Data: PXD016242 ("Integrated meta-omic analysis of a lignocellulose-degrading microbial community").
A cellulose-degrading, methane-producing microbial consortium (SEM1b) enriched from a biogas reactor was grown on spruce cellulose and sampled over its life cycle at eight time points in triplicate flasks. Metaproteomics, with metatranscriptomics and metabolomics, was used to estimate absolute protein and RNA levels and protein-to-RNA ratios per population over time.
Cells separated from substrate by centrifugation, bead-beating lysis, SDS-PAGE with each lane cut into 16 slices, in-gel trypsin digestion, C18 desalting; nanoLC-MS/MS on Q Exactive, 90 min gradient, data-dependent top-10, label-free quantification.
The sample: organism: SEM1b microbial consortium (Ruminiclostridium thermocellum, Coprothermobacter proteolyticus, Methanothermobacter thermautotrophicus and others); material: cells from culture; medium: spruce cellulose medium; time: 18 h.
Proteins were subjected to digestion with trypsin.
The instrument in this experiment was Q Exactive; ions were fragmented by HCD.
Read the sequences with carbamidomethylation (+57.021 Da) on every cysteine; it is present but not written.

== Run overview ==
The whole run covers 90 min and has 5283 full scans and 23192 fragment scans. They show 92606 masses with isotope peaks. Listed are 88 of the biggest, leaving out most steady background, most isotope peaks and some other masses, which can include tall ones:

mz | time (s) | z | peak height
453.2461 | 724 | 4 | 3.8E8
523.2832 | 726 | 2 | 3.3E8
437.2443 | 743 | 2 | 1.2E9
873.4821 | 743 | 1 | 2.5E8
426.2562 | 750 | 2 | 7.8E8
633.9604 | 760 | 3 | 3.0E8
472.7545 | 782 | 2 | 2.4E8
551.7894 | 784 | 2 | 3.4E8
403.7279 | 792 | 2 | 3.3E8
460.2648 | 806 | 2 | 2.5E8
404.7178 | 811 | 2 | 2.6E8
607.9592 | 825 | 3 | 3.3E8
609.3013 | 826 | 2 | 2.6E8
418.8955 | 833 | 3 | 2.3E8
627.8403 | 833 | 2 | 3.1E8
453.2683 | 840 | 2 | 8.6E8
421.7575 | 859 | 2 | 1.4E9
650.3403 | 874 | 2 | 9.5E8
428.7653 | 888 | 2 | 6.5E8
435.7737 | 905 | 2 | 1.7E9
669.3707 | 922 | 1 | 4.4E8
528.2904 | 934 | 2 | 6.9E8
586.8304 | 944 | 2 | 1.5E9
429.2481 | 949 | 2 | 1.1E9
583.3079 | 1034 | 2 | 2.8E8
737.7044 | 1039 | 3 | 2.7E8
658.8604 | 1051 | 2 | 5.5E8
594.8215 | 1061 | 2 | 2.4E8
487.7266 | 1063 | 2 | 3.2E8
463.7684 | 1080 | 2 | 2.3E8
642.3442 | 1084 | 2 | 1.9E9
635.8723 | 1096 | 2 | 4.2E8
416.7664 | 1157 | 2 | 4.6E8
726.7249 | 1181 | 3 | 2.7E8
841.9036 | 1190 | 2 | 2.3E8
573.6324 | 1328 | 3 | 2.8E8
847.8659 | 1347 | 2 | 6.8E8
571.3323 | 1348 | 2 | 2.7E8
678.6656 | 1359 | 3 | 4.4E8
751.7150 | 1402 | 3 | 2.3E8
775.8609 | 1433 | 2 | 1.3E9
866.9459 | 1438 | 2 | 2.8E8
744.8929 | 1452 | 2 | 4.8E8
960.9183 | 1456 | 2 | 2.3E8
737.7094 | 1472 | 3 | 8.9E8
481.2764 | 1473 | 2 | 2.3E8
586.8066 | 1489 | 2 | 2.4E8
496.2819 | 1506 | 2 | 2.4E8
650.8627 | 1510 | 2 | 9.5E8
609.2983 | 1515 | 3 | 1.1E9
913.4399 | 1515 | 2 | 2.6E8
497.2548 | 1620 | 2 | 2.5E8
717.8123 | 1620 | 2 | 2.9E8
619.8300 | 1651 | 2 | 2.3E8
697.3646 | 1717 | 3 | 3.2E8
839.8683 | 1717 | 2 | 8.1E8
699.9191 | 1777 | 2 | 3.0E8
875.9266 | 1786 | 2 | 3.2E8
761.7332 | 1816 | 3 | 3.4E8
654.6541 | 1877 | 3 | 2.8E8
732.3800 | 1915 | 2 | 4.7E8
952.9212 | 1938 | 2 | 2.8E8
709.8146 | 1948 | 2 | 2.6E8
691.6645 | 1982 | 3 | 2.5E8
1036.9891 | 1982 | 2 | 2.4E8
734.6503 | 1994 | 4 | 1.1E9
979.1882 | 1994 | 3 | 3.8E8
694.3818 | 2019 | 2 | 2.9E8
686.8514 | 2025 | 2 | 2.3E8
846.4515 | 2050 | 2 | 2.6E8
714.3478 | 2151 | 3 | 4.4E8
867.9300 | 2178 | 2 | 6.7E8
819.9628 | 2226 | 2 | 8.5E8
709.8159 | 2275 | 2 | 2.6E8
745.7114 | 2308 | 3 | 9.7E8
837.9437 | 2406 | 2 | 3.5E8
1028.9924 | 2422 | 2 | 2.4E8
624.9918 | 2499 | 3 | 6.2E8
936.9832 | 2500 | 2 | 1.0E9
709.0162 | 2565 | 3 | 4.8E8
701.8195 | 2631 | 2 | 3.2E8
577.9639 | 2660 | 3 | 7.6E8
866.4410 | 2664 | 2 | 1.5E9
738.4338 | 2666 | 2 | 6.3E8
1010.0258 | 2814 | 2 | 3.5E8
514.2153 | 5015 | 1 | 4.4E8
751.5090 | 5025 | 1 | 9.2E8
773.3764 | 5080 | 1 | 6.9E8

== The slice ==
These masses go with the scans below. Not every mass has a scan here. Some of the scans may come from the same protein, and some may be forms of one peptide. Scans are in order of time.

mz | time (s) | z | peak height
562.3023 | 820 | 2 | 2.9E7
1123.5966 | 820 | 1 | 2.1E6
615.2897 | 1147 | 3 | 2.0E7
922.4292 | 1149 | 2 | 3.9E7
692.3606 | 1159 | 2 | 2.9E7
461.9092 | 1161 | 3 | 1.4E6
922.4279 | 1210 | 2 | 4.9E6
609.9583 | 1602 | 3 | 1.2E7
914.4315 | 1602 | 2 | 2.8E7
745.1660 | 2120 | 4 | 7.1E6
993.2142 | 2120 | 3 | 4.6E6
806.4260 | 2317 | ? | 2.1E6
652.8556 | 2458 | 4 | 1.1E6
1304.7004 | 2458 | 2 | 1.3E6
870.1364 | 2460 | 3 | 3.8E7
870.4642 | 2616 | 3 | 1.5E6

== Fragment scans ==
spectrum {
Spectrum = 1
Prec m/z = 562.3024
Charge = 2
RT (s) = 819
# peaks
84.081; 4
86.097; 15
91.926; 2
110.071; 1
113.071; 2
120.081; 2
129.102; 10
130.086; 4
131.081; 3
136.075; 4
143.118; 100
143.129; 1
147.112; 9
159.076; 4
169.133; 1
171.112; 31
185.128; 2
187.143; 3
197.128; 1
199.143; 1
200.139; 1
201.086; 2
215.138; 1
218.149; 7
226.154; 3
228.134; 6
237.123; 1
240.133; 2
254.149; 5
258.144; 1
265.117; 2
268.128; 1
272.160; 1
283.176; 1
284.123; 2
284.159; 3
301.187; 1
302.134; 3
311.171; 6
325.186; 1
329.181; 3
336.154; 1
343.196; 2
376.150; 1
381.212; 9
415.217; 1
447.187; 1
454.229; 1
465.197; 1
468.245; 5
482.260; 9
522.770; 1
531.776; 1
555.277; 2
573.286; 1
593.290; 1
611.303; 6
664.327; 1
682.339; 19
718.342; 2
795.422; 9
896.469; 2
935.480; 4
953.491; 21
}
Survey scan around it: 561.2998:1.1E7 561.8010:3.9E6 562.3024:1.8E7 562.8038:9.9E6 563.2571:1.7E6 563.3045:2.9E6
Ranking:
- AVGTIAETYAK (0.99)
Labelled peaks: 147.112 = y1; 218.149 = y2; 381.212 = y3; 482.260 = y4; 611.303 = y5; 682.339 = y6; 795.422 = y7; 896.469 = y8; 953.491 = y9; 171.112 = b2; 228.134 = b3; 329.181 = b4; 129.102 = y1-H2O; 130.086 = y1-NH3; 593.290 = y5-H2O; 664.327 = y6-H2O; 935.480 = y9-H2O; 468.245 = y9-H2O++; 311.171 = b4-H2O; 143.118 = a2; 200.139 = a3; 301.187 = a4; 131.081 = internal-GT-CO; 159.076 = internal-GT; 185.128 = internal-IA; 187.143 = internal-TI-CO; 197.128 = internal-TI-H2O; 201.086 = internal-AE; 215.138 = internal-TI; 237.123 = internal-TY-CO; 240.133 = internal-VGT-H2O; 254.149 = internal-GTI-H2O; 258.144 = internal-VGT; 265.117 = internal-TY; 272.160 = internal-GTI; 284.123 = internal-AET-H2O; 302.134 = internal-AET; 336.154 = internal-TYA; 343.196 = internal-GTIA; 415.217 = internal-TIAE; 465.197 = internal-AETY; 84.081 = imm. K-NH3; 86.097 = imm. L/I; 136.075 = imm. Y

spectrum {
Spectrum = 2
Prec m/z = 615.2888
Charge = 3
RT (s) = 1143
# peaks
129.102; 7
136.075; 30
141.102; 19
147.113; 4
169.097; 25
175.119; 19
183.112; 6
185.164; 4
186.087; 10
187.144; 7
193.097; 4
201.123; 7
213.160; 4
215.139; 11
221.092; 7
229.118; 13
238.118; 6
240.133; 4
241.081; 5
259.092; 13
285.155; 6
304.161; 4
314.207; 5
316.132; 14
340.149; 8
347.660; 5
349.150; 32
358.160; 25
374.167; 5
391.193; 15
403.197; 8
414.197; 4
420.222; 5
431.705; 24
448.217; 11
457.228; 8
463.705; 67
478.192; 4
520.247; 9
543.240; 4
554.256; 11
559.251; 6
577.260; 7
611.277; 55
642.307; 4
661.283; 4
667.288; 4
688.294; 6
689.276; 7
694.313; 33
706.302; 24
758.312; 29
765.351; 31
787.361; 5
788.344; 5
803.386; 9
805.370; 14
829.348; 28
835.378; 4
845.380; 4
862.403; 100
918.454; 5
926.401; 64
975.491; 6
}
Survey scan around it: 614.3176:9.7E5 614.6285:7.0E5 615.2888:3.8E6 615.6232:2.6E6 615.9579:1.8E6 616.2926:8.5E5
Ranking:
- YGQVEEVLPAM(+15.99)GYSER (0.99)
Labelled peaks: 175.119 = y1; 304.161 = y2; 391.193 = y3; 554.256 = y4; 611.277 = y5; 758.312 = y6; 829.348 = y7; 926.401 = y8; 463.705 = y8++; 520.247 = y9++; 221.092 = b2; 349.150 = b3; 448.217 = b4; 577.260 = b5; 706.302 = b6; 805.370 = b7; 918.454 = b8; 374.167 = y3-NH3; 694.313 = y6-CH4SO; 765.351 = y7-CH4SO; 862.403 = y8-CH4SO; 431.705 = y8-CH4SO++; 975.491 = y9-CH4SO; 803.386 = y14-H2O++; 559.251 = b5-H2O; 688.294 = b6-H2O; 689.276 = b6-NH3; 787.361 = b7-H2O; 788.344 = b7-NH3; 193.097 = a2; 420.222 = a4; 141.102 = internal-PA-CO; 169.097 = internal-PA; 185.164 = internal-VL-CO; 186.087 = internal-GQ; 201.123 = internal-VE-CO; 213.160 = internal-VL; 229.118 = internal-VE; 241.081 = internal-EE-H2O; 259.092 = internal-EE; 285.155 = internal-GQV; 316.132 = internal-PAM(+15.99); 340.149 = internal-VEE-H2O; 358.160 = internal-VEE; 414.197 = internal-GQVE; 457.228 = internal-VEEV; 136.075 = imm. Y

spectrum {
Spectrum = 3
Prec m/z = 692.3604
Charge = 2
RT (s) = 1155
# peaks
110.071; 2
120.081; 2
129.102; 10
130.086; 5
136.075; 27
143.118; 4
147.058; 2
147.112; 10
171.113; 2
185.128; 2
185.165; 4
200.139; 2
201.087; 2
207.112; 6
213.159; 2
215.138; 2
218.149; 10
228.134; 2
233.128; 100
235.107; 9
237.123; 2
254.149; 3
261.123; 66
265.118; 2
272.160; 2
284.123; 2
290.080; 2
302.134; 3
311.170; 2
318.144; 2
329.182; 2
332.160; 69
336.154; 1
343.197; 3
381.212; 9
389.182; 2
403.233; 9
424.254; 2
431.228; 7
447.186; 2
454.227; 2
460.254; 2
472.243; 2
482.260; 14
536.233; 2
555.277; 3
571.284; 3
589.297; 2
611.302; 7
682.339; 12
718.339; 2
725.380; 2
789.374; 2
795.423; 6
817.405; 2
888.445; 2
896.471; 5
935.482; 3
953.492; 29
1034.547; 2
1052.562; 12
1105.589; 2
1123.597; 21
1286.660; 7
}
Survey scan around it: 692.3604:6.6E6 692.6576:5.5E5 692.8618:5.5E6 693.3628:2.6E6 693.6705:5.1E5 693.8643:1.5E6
Compared with scan 1, this peptide measures about 260.12 Da heavier. The peaks in common include scan 1's y2, y3, y4, y5, y6, y7, y8 and y9. Moved by the same mass: scan 1's b2 to 431.228 (b4 here), b4 to 589.297 (b6 here).
Ranking:
- PYAVGTIAETYAK (0.99)
Labelled peaks: 147.112 = y1; 218.149 = y2; 381.212 = y3; 482.260 = y4; 611.302 = y5; 682.339 = y6; 795.423 = y7; 896.471 = y8; 953.492 = y9; 1052.562 = y10; 1123.597 = y11; 1286.660 = y12; 261.123 = b2; 332.160 = b3; 431.228 = b4; 589.297 = b6; 129.102 = y1-H2O; 130.086 = y1-NH3; 200.139 = y2-H2O; 935.482 = y9-H2O; 1034.547 = y10-H2O; 1105.589 = y11-H2O; 571.284 = b6-H2O; 233.128 = a2; 403.233 = a4; 143.118 = internal-AV-CO; 171.113 = internal-AV; 185.128 = internal-IA; 201.087 = internal-AE; 207.112 = internal-YA-CO; 215.138 = internal-TI; 228.134 = internal-AVG; 235.107 = internal-YA; 237.123 = internal-TY-CO; 254.149 = internal-GTI-H2O; 265.118 = internal-TY; 272.160 = internal-GTI; 284.123 = internal-AET-H2O; 302.134 = internal-AET; 318.144 = internal-TYA-H2O; 329.182 = internal-AVGT; 336.154 = internal-TYA; 343.197 = internal-GTIA; 136.075 = imm. Y

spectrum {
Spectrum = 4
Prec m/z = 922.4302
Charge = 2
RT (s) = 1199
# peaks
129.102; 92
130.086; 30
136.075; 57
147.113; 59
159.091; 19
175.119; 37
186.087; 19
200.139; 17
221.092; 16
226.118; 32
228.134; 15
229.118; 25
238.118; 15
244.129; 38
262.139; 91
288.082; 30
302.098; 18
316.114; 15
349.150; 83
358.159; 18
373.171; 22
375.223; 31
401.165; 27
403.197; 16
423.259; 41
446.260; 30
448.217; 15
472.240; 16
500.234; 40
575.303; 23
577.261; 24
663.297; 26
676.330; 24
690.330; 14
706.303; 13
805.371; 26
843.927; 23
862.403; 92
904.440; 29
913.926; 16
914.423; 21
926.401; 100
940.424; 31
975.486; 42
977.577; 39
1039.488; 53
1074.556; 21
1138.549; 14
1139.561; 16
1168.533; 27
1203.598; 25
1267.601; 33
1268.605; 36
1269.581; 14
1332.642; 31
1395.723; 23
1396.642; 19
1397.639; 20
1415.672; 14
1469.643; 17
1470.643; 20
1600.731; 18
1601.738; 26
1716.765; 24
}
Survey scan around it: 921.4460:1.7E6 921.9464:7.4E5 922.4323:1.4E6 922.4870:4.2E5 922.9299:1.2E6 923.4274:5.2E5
The same neutral mass as scan 2, at another charge. Recurring here: scan 2's b2, b3, b4, b5, b6, b7, y1 and y8.
Ranking:
- YGQVEEVLPAM(+15.99)GYSER (0.99)
Labelled peaks: 175.119 = y1; 926.401 = y8; 1039.488 = y9; 1138.549 = y10; 1267.601 = y11; 1396.642 = y12; 221.092 = b2; 349.150 = b3; 448.217 = b4; 577.261 = b5; 706.303 = b6; 805.371 = b7; 862.403 = y8-CH4SO; 975.486 = y9-CH4SO; 1074.556 = y10-CH4SO; 1203.598 = y11-CH4SO; 1332.642 = y12-CH4SO; 358.159 = internal-VEE; 136.075 = imm. Y; 1139.561 = y10 isotope; 1268.605 = y11 isotope; 1397.639 = y12 isotope

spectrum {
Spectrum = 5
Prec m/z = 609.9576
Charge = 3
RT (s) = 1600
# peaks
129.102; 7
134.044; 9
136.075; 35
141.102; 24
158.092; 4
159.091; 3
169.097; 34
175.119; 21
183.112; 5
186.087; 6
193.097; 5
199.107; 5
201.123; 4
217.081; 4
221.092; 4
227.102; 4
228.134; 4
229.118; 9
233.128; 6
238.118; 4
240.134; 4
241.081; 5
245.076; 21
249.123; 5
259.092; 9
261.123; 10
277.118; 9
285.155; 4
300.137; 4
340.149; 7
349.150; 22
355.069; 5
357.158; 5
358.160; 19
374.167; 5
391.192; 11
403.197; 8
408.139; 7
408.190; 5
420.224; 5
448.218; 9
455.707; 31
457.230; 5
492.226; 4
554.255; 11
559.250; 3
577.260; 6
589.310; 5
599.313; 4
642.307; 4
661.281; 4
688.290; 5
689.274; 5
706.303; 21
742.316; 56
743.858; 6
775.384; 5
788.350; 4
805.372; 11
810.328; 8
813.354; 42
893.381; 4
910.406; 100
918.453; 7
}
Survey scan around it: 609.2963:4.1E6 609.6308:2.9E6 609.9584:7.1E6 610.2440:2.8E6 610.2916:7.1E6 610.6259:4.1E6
Against scan 2, the neutral mass is about 15.99 Da lighter. Shared peaks include scan 2's b4, b5, b6, b7, b8, y1, y3 and y4. Moved by the same mass, divided by the ion's charge: scan 2's y6 to 742.316, y7 to 813.354, y8 to 910.406, y8++ to 455.707.
Ranking:
- YGQVEEVLPAMGYSER (0.99)
Labelled peaks: 175.119 = y1; 391.192 = y3; 554.255 = y4; 742.316 = y6; 813.354 = y7; 910.406 = y8; 455.707 = y8++; 221.092 = b2; 349.150 = b3; 448.218 = b4; 577.260 = b5; 706.303 = b6; 805.372 = b7; 918.453 = b8; 158.092 = y1-NH3; 374.167 = y3-NH3; 893.381 = y8-NH3; 559.250 = b5-H2O; 688.290 = b6-H2O; 689.274 = b6-NH3; 788.350 = b7-NH3; 193.097 = a2; 420.224 = a4; 141.102 = internal-PA-CO; 169.097 = internal-PA; 186.087 = internal-GQ; 201.123 = internal-VE-CO; 217.081 = internal-SE; 228.134 = internal-QV; 229.118 = internal-VE; 241.081 = internal-EE-H2O; 259.092 = internal-EE; 285.155 = internal-GQV; 300.137 = internal-PAM; 340.149 = internal-VEE-H2O; 357.158 = internal-PAMG; 358.160 = internal-VEE; 457.230 = internal-VEEV; 136.075 = imm. Y

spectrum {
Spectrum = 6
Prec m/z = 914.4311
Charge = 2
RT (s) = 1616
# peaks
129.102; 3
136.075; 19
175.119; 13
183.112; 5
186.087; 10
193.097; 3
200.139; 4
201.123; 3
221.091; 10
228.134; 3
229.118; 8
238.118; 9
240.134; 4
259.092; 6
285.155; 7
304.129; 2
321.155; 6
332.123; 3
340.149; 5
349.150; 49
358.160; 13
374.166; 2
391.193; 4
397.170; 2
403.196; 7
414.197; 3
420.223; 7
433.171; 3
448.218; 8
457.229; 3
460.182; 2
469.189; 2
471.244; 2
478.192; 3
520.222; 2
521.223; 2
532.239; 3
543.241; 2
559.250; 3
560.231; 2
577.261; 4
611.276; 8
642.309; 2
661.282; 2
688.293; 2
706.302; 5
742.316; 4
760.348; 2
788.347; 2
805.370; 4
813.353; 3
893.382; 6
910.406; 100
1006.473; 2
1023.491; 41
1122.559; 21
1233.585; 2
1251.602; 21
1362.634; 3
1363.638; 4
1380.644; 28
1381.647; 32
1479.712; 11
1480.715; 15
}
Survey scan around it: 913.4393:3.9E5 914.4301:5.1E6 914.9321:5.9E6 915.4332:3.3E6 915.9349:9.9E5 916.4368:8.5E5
Same neutral mass as scan 5, at another charge and at about the same time. Shared peaks include scan 5's b5, b6, b7, y1, y3, y6, y7 and y8.
Ranking:
- YGQVEEVLPAMGYSER (0.99)
Labelled peaks: 175.119 = y1; 391.193 = y3; 611.276 = y5; 742.316 = y6; 813.353 = y7; 910.406 = y8; 1023.491 = y9; 1122.559 = y10; 1251.602 = y11; 1380.644 = y12; 1479.712 = y13; 221.091 = b2; 349.150 = b3; 448.218 = b4; 577.261 = b5; 706.302 = b6; 805.370 = b7; 374.166 = y3-NH3; 893.382 = y8-NH3; 1006.473 = y9-NH3; 1233.585 = y11-H2O; 1362.634 = y12-H2O; 332.123 = b3-NH3; 559.250 = b5-H2O; 560.231 = b5-NH3; 688.293 = b6-H2O; 788.347 = b7-NH3; 193.097 = a2; 321.155 = a3; 420.223 = a4; 186.087 = internal-GQ; 200.139 = internal-QV-CO; 201.123 = internal-VE-CO; 228.134 = internal-QV; 229.118 = internal-VE; 259.092 = internal-EE; 285.155 = internal-GQV; 340.149 = internal-VEE-H2O; 358.160 = internal-VEE; 414.197 = internal-GQVE; 457.229 = internal-VEEV; 471.244 = internal-EEVL; 520.222 = internal-PAMGY; 136.075 = imm. Y; 1363.638 = y12-H2O isotope; 1381.647 = y12 isotope; 1480.715 = y13 isotope

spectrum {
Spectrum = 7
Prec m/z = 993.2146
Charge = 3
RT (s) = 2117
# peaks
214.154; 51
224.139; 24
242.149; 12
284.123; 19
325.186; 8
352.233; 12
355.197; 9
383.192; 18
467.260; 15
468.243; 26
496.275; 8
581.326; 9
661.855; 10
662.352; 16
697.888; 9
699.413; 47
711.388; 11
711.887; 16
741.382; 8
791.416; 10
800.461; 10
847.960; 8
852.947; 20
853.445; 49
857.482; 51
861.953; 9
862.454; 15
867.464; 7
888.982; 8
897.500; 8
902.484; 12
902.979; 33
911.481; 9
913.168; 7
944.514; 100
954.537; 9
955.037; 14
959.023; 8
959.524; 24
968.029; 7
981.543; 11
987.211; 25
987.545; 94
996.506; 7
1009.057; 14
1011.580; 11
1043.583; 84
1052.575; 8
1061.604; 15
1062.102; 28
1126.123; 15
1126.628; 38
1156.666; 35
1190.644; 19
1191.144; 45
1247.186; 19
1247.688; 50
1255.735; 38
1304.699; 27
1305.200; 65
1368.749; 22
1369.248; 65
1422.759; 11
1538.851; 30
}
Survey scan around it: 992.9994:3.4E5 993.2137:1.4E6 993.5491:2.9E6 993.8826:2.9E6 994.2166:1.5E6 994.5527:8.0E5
Ranking:
- QIKDLEETLNRVPADVIVSGTPINISR (0.99)
Labelled peaks: 699.413 = y6; 800.461 = y7; 857.482 = y8; 944.514 = y9; 1043.583 = y10; 1156.666 = y11; 1255.735 = y12; 1538.851 = y15; 954.537 = y18++; 1061.604 = y20++; 1126.123 = y21++; 1190.644 = y22++; 1247.186 = y23++; 1304.699 = y24++; 1368.749 = y25++; 242.149 = b2; 861.953 = b15++; 911.481 = b16++; 968.029 = b17++; 224.139 = b2-H2O; 352.233 = b3-H2O; 467.260 = b4-H2O; 468.243 = b4-NH3; 581.326 = b5-NH3; 355.197 = b6-H2O++; 661.855 = b11-H2O++; 662.352 = b11-NH3++; 1422.759 = b12-NH3; 711.388 = b12-H2O++; 711.887 = b12-NH3++; 852.947 = b15-H2O++; 853.445 = b15-NH3++; 902.484 = b16-H2O++; 902.979 = b16-NH3++; 959.023 = b17-H2O++; 959.524 = b17-NH3++; 1009.057 = b18-NH3++; 214.154 = a2; 987.211 = parent-H2O+++; 987.545 = parent-NH3+++; 284.123 = internal-PAD; 325.186 = internal-PIN; 383.192 = internal-VPAD; 496.275 = internal-PADVI; 862.454 = b15++ isotope; 955.037 = y18++ isotope; 1062.102 = y20++ isotope; 1126.628 = y21++ isotope; 1191.144 = y22++ isotope; 1247.688 = y23++ isotope; 1305.200 = y24++ isotope; 1369.248 = y25++ isotope

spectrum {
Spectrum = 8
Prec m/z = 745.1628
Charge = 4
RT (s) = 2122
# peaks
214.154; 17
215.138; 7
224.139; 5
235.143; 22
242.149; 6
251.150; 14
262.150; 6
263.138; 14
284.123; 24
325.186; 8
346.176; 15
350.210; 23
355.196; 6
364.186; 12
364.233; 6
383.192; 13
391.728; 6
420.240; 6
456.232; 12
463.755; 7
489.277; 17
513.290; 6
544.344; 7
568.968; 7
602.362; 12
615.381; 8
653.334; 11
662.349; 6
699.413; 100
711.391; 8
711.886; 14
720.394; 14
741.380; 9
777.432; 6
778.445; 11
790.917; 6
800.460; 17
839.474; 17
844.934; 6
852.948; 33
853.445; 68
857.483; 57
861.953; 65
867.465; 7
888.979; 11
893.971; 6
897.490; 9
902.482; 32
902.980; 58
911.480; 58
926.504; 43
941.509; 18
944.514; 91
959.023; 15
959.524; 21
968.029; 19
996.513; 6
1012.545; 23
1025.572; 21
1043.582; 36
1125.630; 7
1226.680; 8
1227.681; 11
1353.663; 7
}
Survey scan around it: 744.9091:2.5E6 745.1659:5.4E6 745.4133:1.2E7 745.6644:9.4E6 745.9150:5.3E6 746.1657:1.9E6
Same neutral mass as scan 7, in a different charge state and at about the same time. The peaks in common include that scan's b15++, b16++, b17++, y6, y7, y8, y9 and y10.
Ranking:
- QIKDLEETLNRVPADVIVSGTPINISR (0.90)
Labelled peaks: 262.150 = y2; 489.277 = y4; 602.362 = y5; 699.413 = y6; 350.210 = y6++; 800.460 = y7; 857.483 = y8; 944.514 = y9; 1043.582 = y10; 242.149 = b2; 720.394 = b12++; 861.953 = b15++; 911.480 = b16++; 968.029 = b17++; 391.728 = y7-H2O++; 839.474 = y8-H2O; 420.240 = y8-H2O++; 926.504 = y9-H2O; 463.755 = y9-H2O++; 1025.572 = y10-H2O; 513.290 = y10-H2O++; 224.139 = b2-H2O; 355.196 = b6-H2O++; 662.349 = b11-NH3++; 711.391 = b12-H2O++; 711.886 = b12-NH3++; 852.948 = b15-H2O++; 853.445 = b15-NH3++; 902.482 = b16-H2O++; 902.980 = b16-NH3++; 959.023 = b17-H2O++; 959.524 = b17-NH3++; 214.154 = a2; 215.138 = internal-TL; 284.123 = internal-PAD; 325.186 = internal-PIN; 383.192 = internal-VPAD

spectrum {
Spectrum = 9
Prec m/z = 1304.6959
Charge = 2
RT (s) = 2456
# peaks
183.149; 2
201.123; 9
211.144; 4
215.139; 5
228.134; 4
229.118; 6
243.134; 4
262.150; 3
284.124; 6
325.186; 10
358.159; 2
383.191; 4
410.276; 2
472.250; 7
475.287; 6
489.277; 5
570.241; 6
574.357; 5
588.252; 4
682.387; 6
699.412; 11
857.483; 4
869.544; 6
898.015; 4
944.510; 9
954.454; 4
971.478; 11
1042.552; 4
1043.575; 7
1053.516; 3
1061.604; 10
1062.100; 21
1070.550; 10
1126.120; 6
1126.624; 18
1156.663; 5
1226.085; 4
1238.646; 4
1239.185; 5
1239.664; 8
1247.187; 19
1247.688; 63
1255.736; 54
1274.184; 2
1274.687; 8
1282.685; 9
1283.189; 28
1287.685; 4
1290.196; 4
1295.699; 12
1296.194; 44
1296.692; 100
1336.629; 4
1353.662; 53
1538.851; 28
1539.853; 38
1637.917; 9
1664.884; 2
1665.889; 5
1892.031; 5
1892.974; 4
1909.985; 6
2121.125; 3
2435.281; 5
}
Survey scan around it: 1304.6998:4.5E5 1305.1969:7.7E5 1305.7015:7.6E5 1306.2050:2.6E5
Against scan 7, this peptide measures about 369.24 Da lighter. Shared peaks include scan 7's y9, y10, y11, y12, y15, y20++, y21++ and y23++.
Ranking:
- DLEETLNRVPADVIVSGTPINISR (0.99)
Labelled peaks: 262.150 = y2; 489.277 = y4; 699.412 = y6; 857.483 = y8; 944.510 = y9; 1043.575 = y10; 1156.663 = y11; 1255.736 = y12; 1538.851 = y15; 1637.917 = y16; 1061.604 = y20++; 1126.120 = y21++; 1247.187 = y23++; 229.118 = b2; 358.159 = b3; 588.252 = b5; 971.478 = b8; 1070.550 = b9; 1238.646 = b11; 1353.662 = b12; 1664.884 = b15; 1909.985 = b18; 472.250 = y4-NH3; 682.387 = y6-NH3; 570.241 = b5-H2O; 954.454 = b8-NH3; 1053.516 = b9-NH3; 1336.629 = b12-NH3; 1892.974 = b18-NH3; 201.123 = a2; 1042.552 = a9; 1295.699 = parent-H2O++; 1296.194 = parent-NH3++; 183.149 = internal-PI-CO; 211.144 = internal-PI; 215.139 = internal-TL; 228.134 = internal-LN; 243.134 = internal-LE; 284.124 = internal-PAD; 325.186 = internal-PIN; 383.191 = internal-VPAD; 1062.100 = y20++ isotope; 1296.692 = parent-NH3++ isotope; 1539.853 = y15 isotope

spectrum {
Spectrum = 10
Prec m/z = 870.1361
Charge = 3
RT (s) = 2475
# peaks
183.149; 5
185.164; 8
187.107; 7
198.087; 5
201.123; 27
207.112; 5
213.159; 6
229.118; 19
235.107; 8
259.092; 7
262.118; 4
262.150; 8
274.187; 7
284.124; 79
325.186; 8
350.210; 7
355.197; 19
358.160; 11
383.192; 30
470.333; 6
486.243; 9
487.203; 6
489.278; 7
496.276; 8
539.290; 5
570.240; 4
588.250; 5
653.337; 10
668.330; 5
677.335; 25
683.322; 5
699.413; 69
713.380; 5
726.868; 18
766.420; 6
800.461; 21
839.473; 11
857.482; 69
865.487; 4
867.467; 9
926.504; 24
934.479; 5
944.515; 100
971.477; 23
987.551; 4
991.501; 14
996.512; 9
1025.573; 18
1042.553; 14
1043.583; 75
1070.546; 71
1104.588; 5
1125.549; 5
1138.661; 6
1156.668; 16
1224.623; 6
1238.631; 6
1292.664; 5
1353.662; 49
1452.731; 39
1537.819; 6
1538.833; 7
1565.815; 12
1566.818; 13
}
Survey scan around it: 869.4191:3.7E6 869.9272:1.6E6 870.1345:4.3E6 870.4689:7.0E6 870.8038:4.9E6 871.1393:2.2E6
The same neutral mass as scan 9, in a different charge state and at about the same time. The peaks in common include scan 9's b12, y2, y4, y6, y8, y9, y10 and y11.
Ranking:
- DLEETLNRVPADVIVSGTPINISR (0.99)
Labelled peaks: 262.150 = y2; 489.278 = y4; 699.413 = y6; 350.210 = y6++; 800.461 = y7; 857.482 = y8; 944.515 = y9; 1043.583 = y10; 1156.668 = y11; 229.118 = b2; 358.160 = b3; 487.203 = b4; 588.250 = b5; 971.477 = b8; 486.243 = b8++; 1070.546 = b9; 1238.631 = b11; 1353.662 = b12; 677.335 = b12++; 1452.731 = b13; 726.868 = b13++; 1565.815 = b14; 839.473 = y8-H2O; 926.504 = y9-H2O; 1025.573 = y10-H2O; 1138.661 = y11-H2O; 570.240 = b5-H2O; 683.322 = b6-H2O; 668.330 = b12-H2O++; 201.123 = a2; 1042.553 = a9; 1537.819 = a14; 185.164 = internal-VI-CO; 187.107 = internal-VS; 213.159 = internal-VI; 259.092 = internal-EE; 284.124 = internal-PAD; 325.186 = internal-PIN; 383.192 = internal-VPAD; 496.276 = internal-PADVI; 1538.833 = a14 isotope; 1566.818 = b14 isotope

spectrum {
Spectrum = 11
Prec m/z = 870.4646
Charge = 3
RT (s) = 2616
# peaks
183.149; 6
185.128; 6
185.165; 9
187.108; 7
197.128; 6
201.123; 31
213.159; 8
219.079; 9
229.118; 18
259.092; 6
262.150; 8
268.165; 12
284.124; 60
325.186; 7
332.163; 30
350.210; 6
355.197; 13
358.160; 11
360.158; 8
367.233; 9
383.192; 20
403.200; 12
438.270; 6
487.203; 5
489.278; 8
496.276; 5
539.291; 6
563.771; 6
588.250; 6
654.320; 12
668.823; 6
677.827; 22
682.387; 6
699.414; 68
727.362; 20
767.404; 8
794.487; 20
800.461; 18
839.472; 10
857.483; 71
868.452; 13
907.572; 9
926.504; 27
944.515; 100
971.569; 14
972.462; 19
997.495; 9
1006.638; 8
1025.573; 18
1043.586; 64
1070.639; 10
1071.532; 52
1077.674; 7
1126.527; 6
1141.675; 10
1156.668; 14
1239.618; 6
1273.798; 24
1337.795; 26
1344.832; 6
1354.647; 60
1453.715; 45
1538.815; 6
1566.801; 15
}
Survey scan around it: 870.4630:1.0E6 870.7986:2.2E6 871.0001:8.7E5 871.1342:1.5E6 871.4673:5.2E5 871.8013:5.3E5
Compared with scan 10, the neutral mass is about 0.99 Da heavier. The peaks in common include that scan's y4, y6, y6++, y7, y8, y9, y10 and y11. Moved by the same mass, divided by the ion's charge: that scan's b8 to 972.462, b9 to 1071.532, b11 to 1239.618, b12 to 1354.647, b12++ to 677.827.
Ranking:
- DLEETLN(+0.98)RVPADVIVSGTPINISR (0.95)
Labelled peaks: 262.150 = y2; 489.278 = y4; 699.414 = y6; 350.210 = y6++; 800.461 = y7; 857.483 = y8; 944.515 = y9; 1043.586 = y10; 1156.668 = y11; 229.118 = b2; 358.160 = b3; 487.203 = b4; 588.250 = b5; 972.462 = b8; 1071.532 = b9; 1239.618 = b11; 1354.647 = b12; 677.827 = b12++; 1453.715 = b13; 727.362 = b13++; 1566.801 = b14; 682.387 = y6-NH3; 839.472 = y8-H2O; 926.504 = y9-H2O; 1025.573 = y10-H2O; 668.823 = b12-H2O++; 201.123 = a2; 185.165 = internal-VI-CO; 187.108 = internal-VS; 197.128 = internal-VP; 213.159 = internal-VI; 259.092 = internal-EE; 268.165 = internal-VPA; 284.124 = internal-PAD; 325.186 = internal-PIN; 383.192 = internal-VPAD; 438.270 = internal-PINI; 496.276 = internal-PADVI

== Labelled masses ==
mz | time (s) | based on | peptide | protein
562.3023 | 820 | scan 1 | AVGTIAETYAK | CobW/HypB/UreG nucleotide-binding domain-containing protein (B5Y9F3)
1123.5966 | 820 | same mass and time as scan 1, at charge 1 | AVGTIAETYAK | CobW/HypB/UreG nucleotide-binding domain-containing protein (B5Y9F3)
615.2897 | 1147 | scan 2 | YGQVEEVLPAM(+15.99)GYSER | CobW/HypB/UreG nucleotide-binding domain-containing protein (B5Y9F3)
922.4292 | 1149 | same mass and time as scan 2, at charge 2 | YGQVEEVLPAM(+15.99)GYSER | CobW/HypB/UreG nucleotide-binding domain-containing protein (B5Y9F3)
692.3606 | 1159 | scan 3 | PYAVGTIAETYAK | CobW/HypB/UreG nucleotide-binding domain-containing protein (B5Y9F3)
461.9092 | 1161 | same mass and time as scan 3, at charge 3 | PYAVGTIAETYAK | CobW/HypB/UreG nucleotide-binding domain-containing protein (B5Y9F3)
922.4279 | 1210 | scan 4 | YGQVEEVLPAM(+15.99)GYSER | CobW/HypB/UreG nucleotide-binding domain-containing protein (B5Y9F3)
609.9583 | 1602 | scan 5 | YGQVEEVLPAMGYSER | CobW/HypB/UreG nucleotide-binding domain-containing protein (B5Y9F3)
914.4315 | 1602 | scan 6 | YGQVEEVLPAMGYSER | CobW/HypB/UreG nucleotide-binding domain-containing protein (B5Y9F3)
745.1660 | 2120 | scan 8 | QIKDLEETLNRVPADVIVSGTPINISR | CobW/HypB/UreG nucleotide-binding domain-containing protein (B5Y9F3)
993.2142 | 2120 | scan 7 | QIKDLEETLNRVPADVIVSGTPINISR | CobW/HypB/UreG nucleotide-binding domain-containing protein (B5Y9F3)
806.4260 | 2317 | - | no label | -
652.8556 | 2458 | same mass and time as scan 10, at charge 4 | DLEETLNRVPADVIVSGTPINISR | CobW/HypB/UreG nucleotide-binding domain-containing protein (B5Y9F3)
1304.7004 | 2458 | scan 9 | DLEETLNRVPADVIVSGTPINISR | CobW/HypB/UreG nucleotide-binding domain-containing protein (B5Y9F3)
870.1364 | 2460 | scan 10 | DLEETLNRVPADVIVSGTPINISR | CobW/HypB/UreG nucleotide-binding domain-containing protein (B5Y9F3)
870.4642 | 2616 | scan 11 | DLEETLN(+0.98)RVPADVIVSGTPINISR | CobW/HypB/UreG nucleotide-binding domain-containing protein (B5Y9F3)

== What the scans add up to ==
- Scans 1, 2, 3, 4, 5, 6, 7, 8, 9, 10 and 11: 5 peptides of CobW/HypB/UreG nucleotide-binding domain-containing protein (COPRO5265_1089, B5Y9F3, Coprothermobacter proteolyticus). These scans cover residues 350-405 of its 438 residues.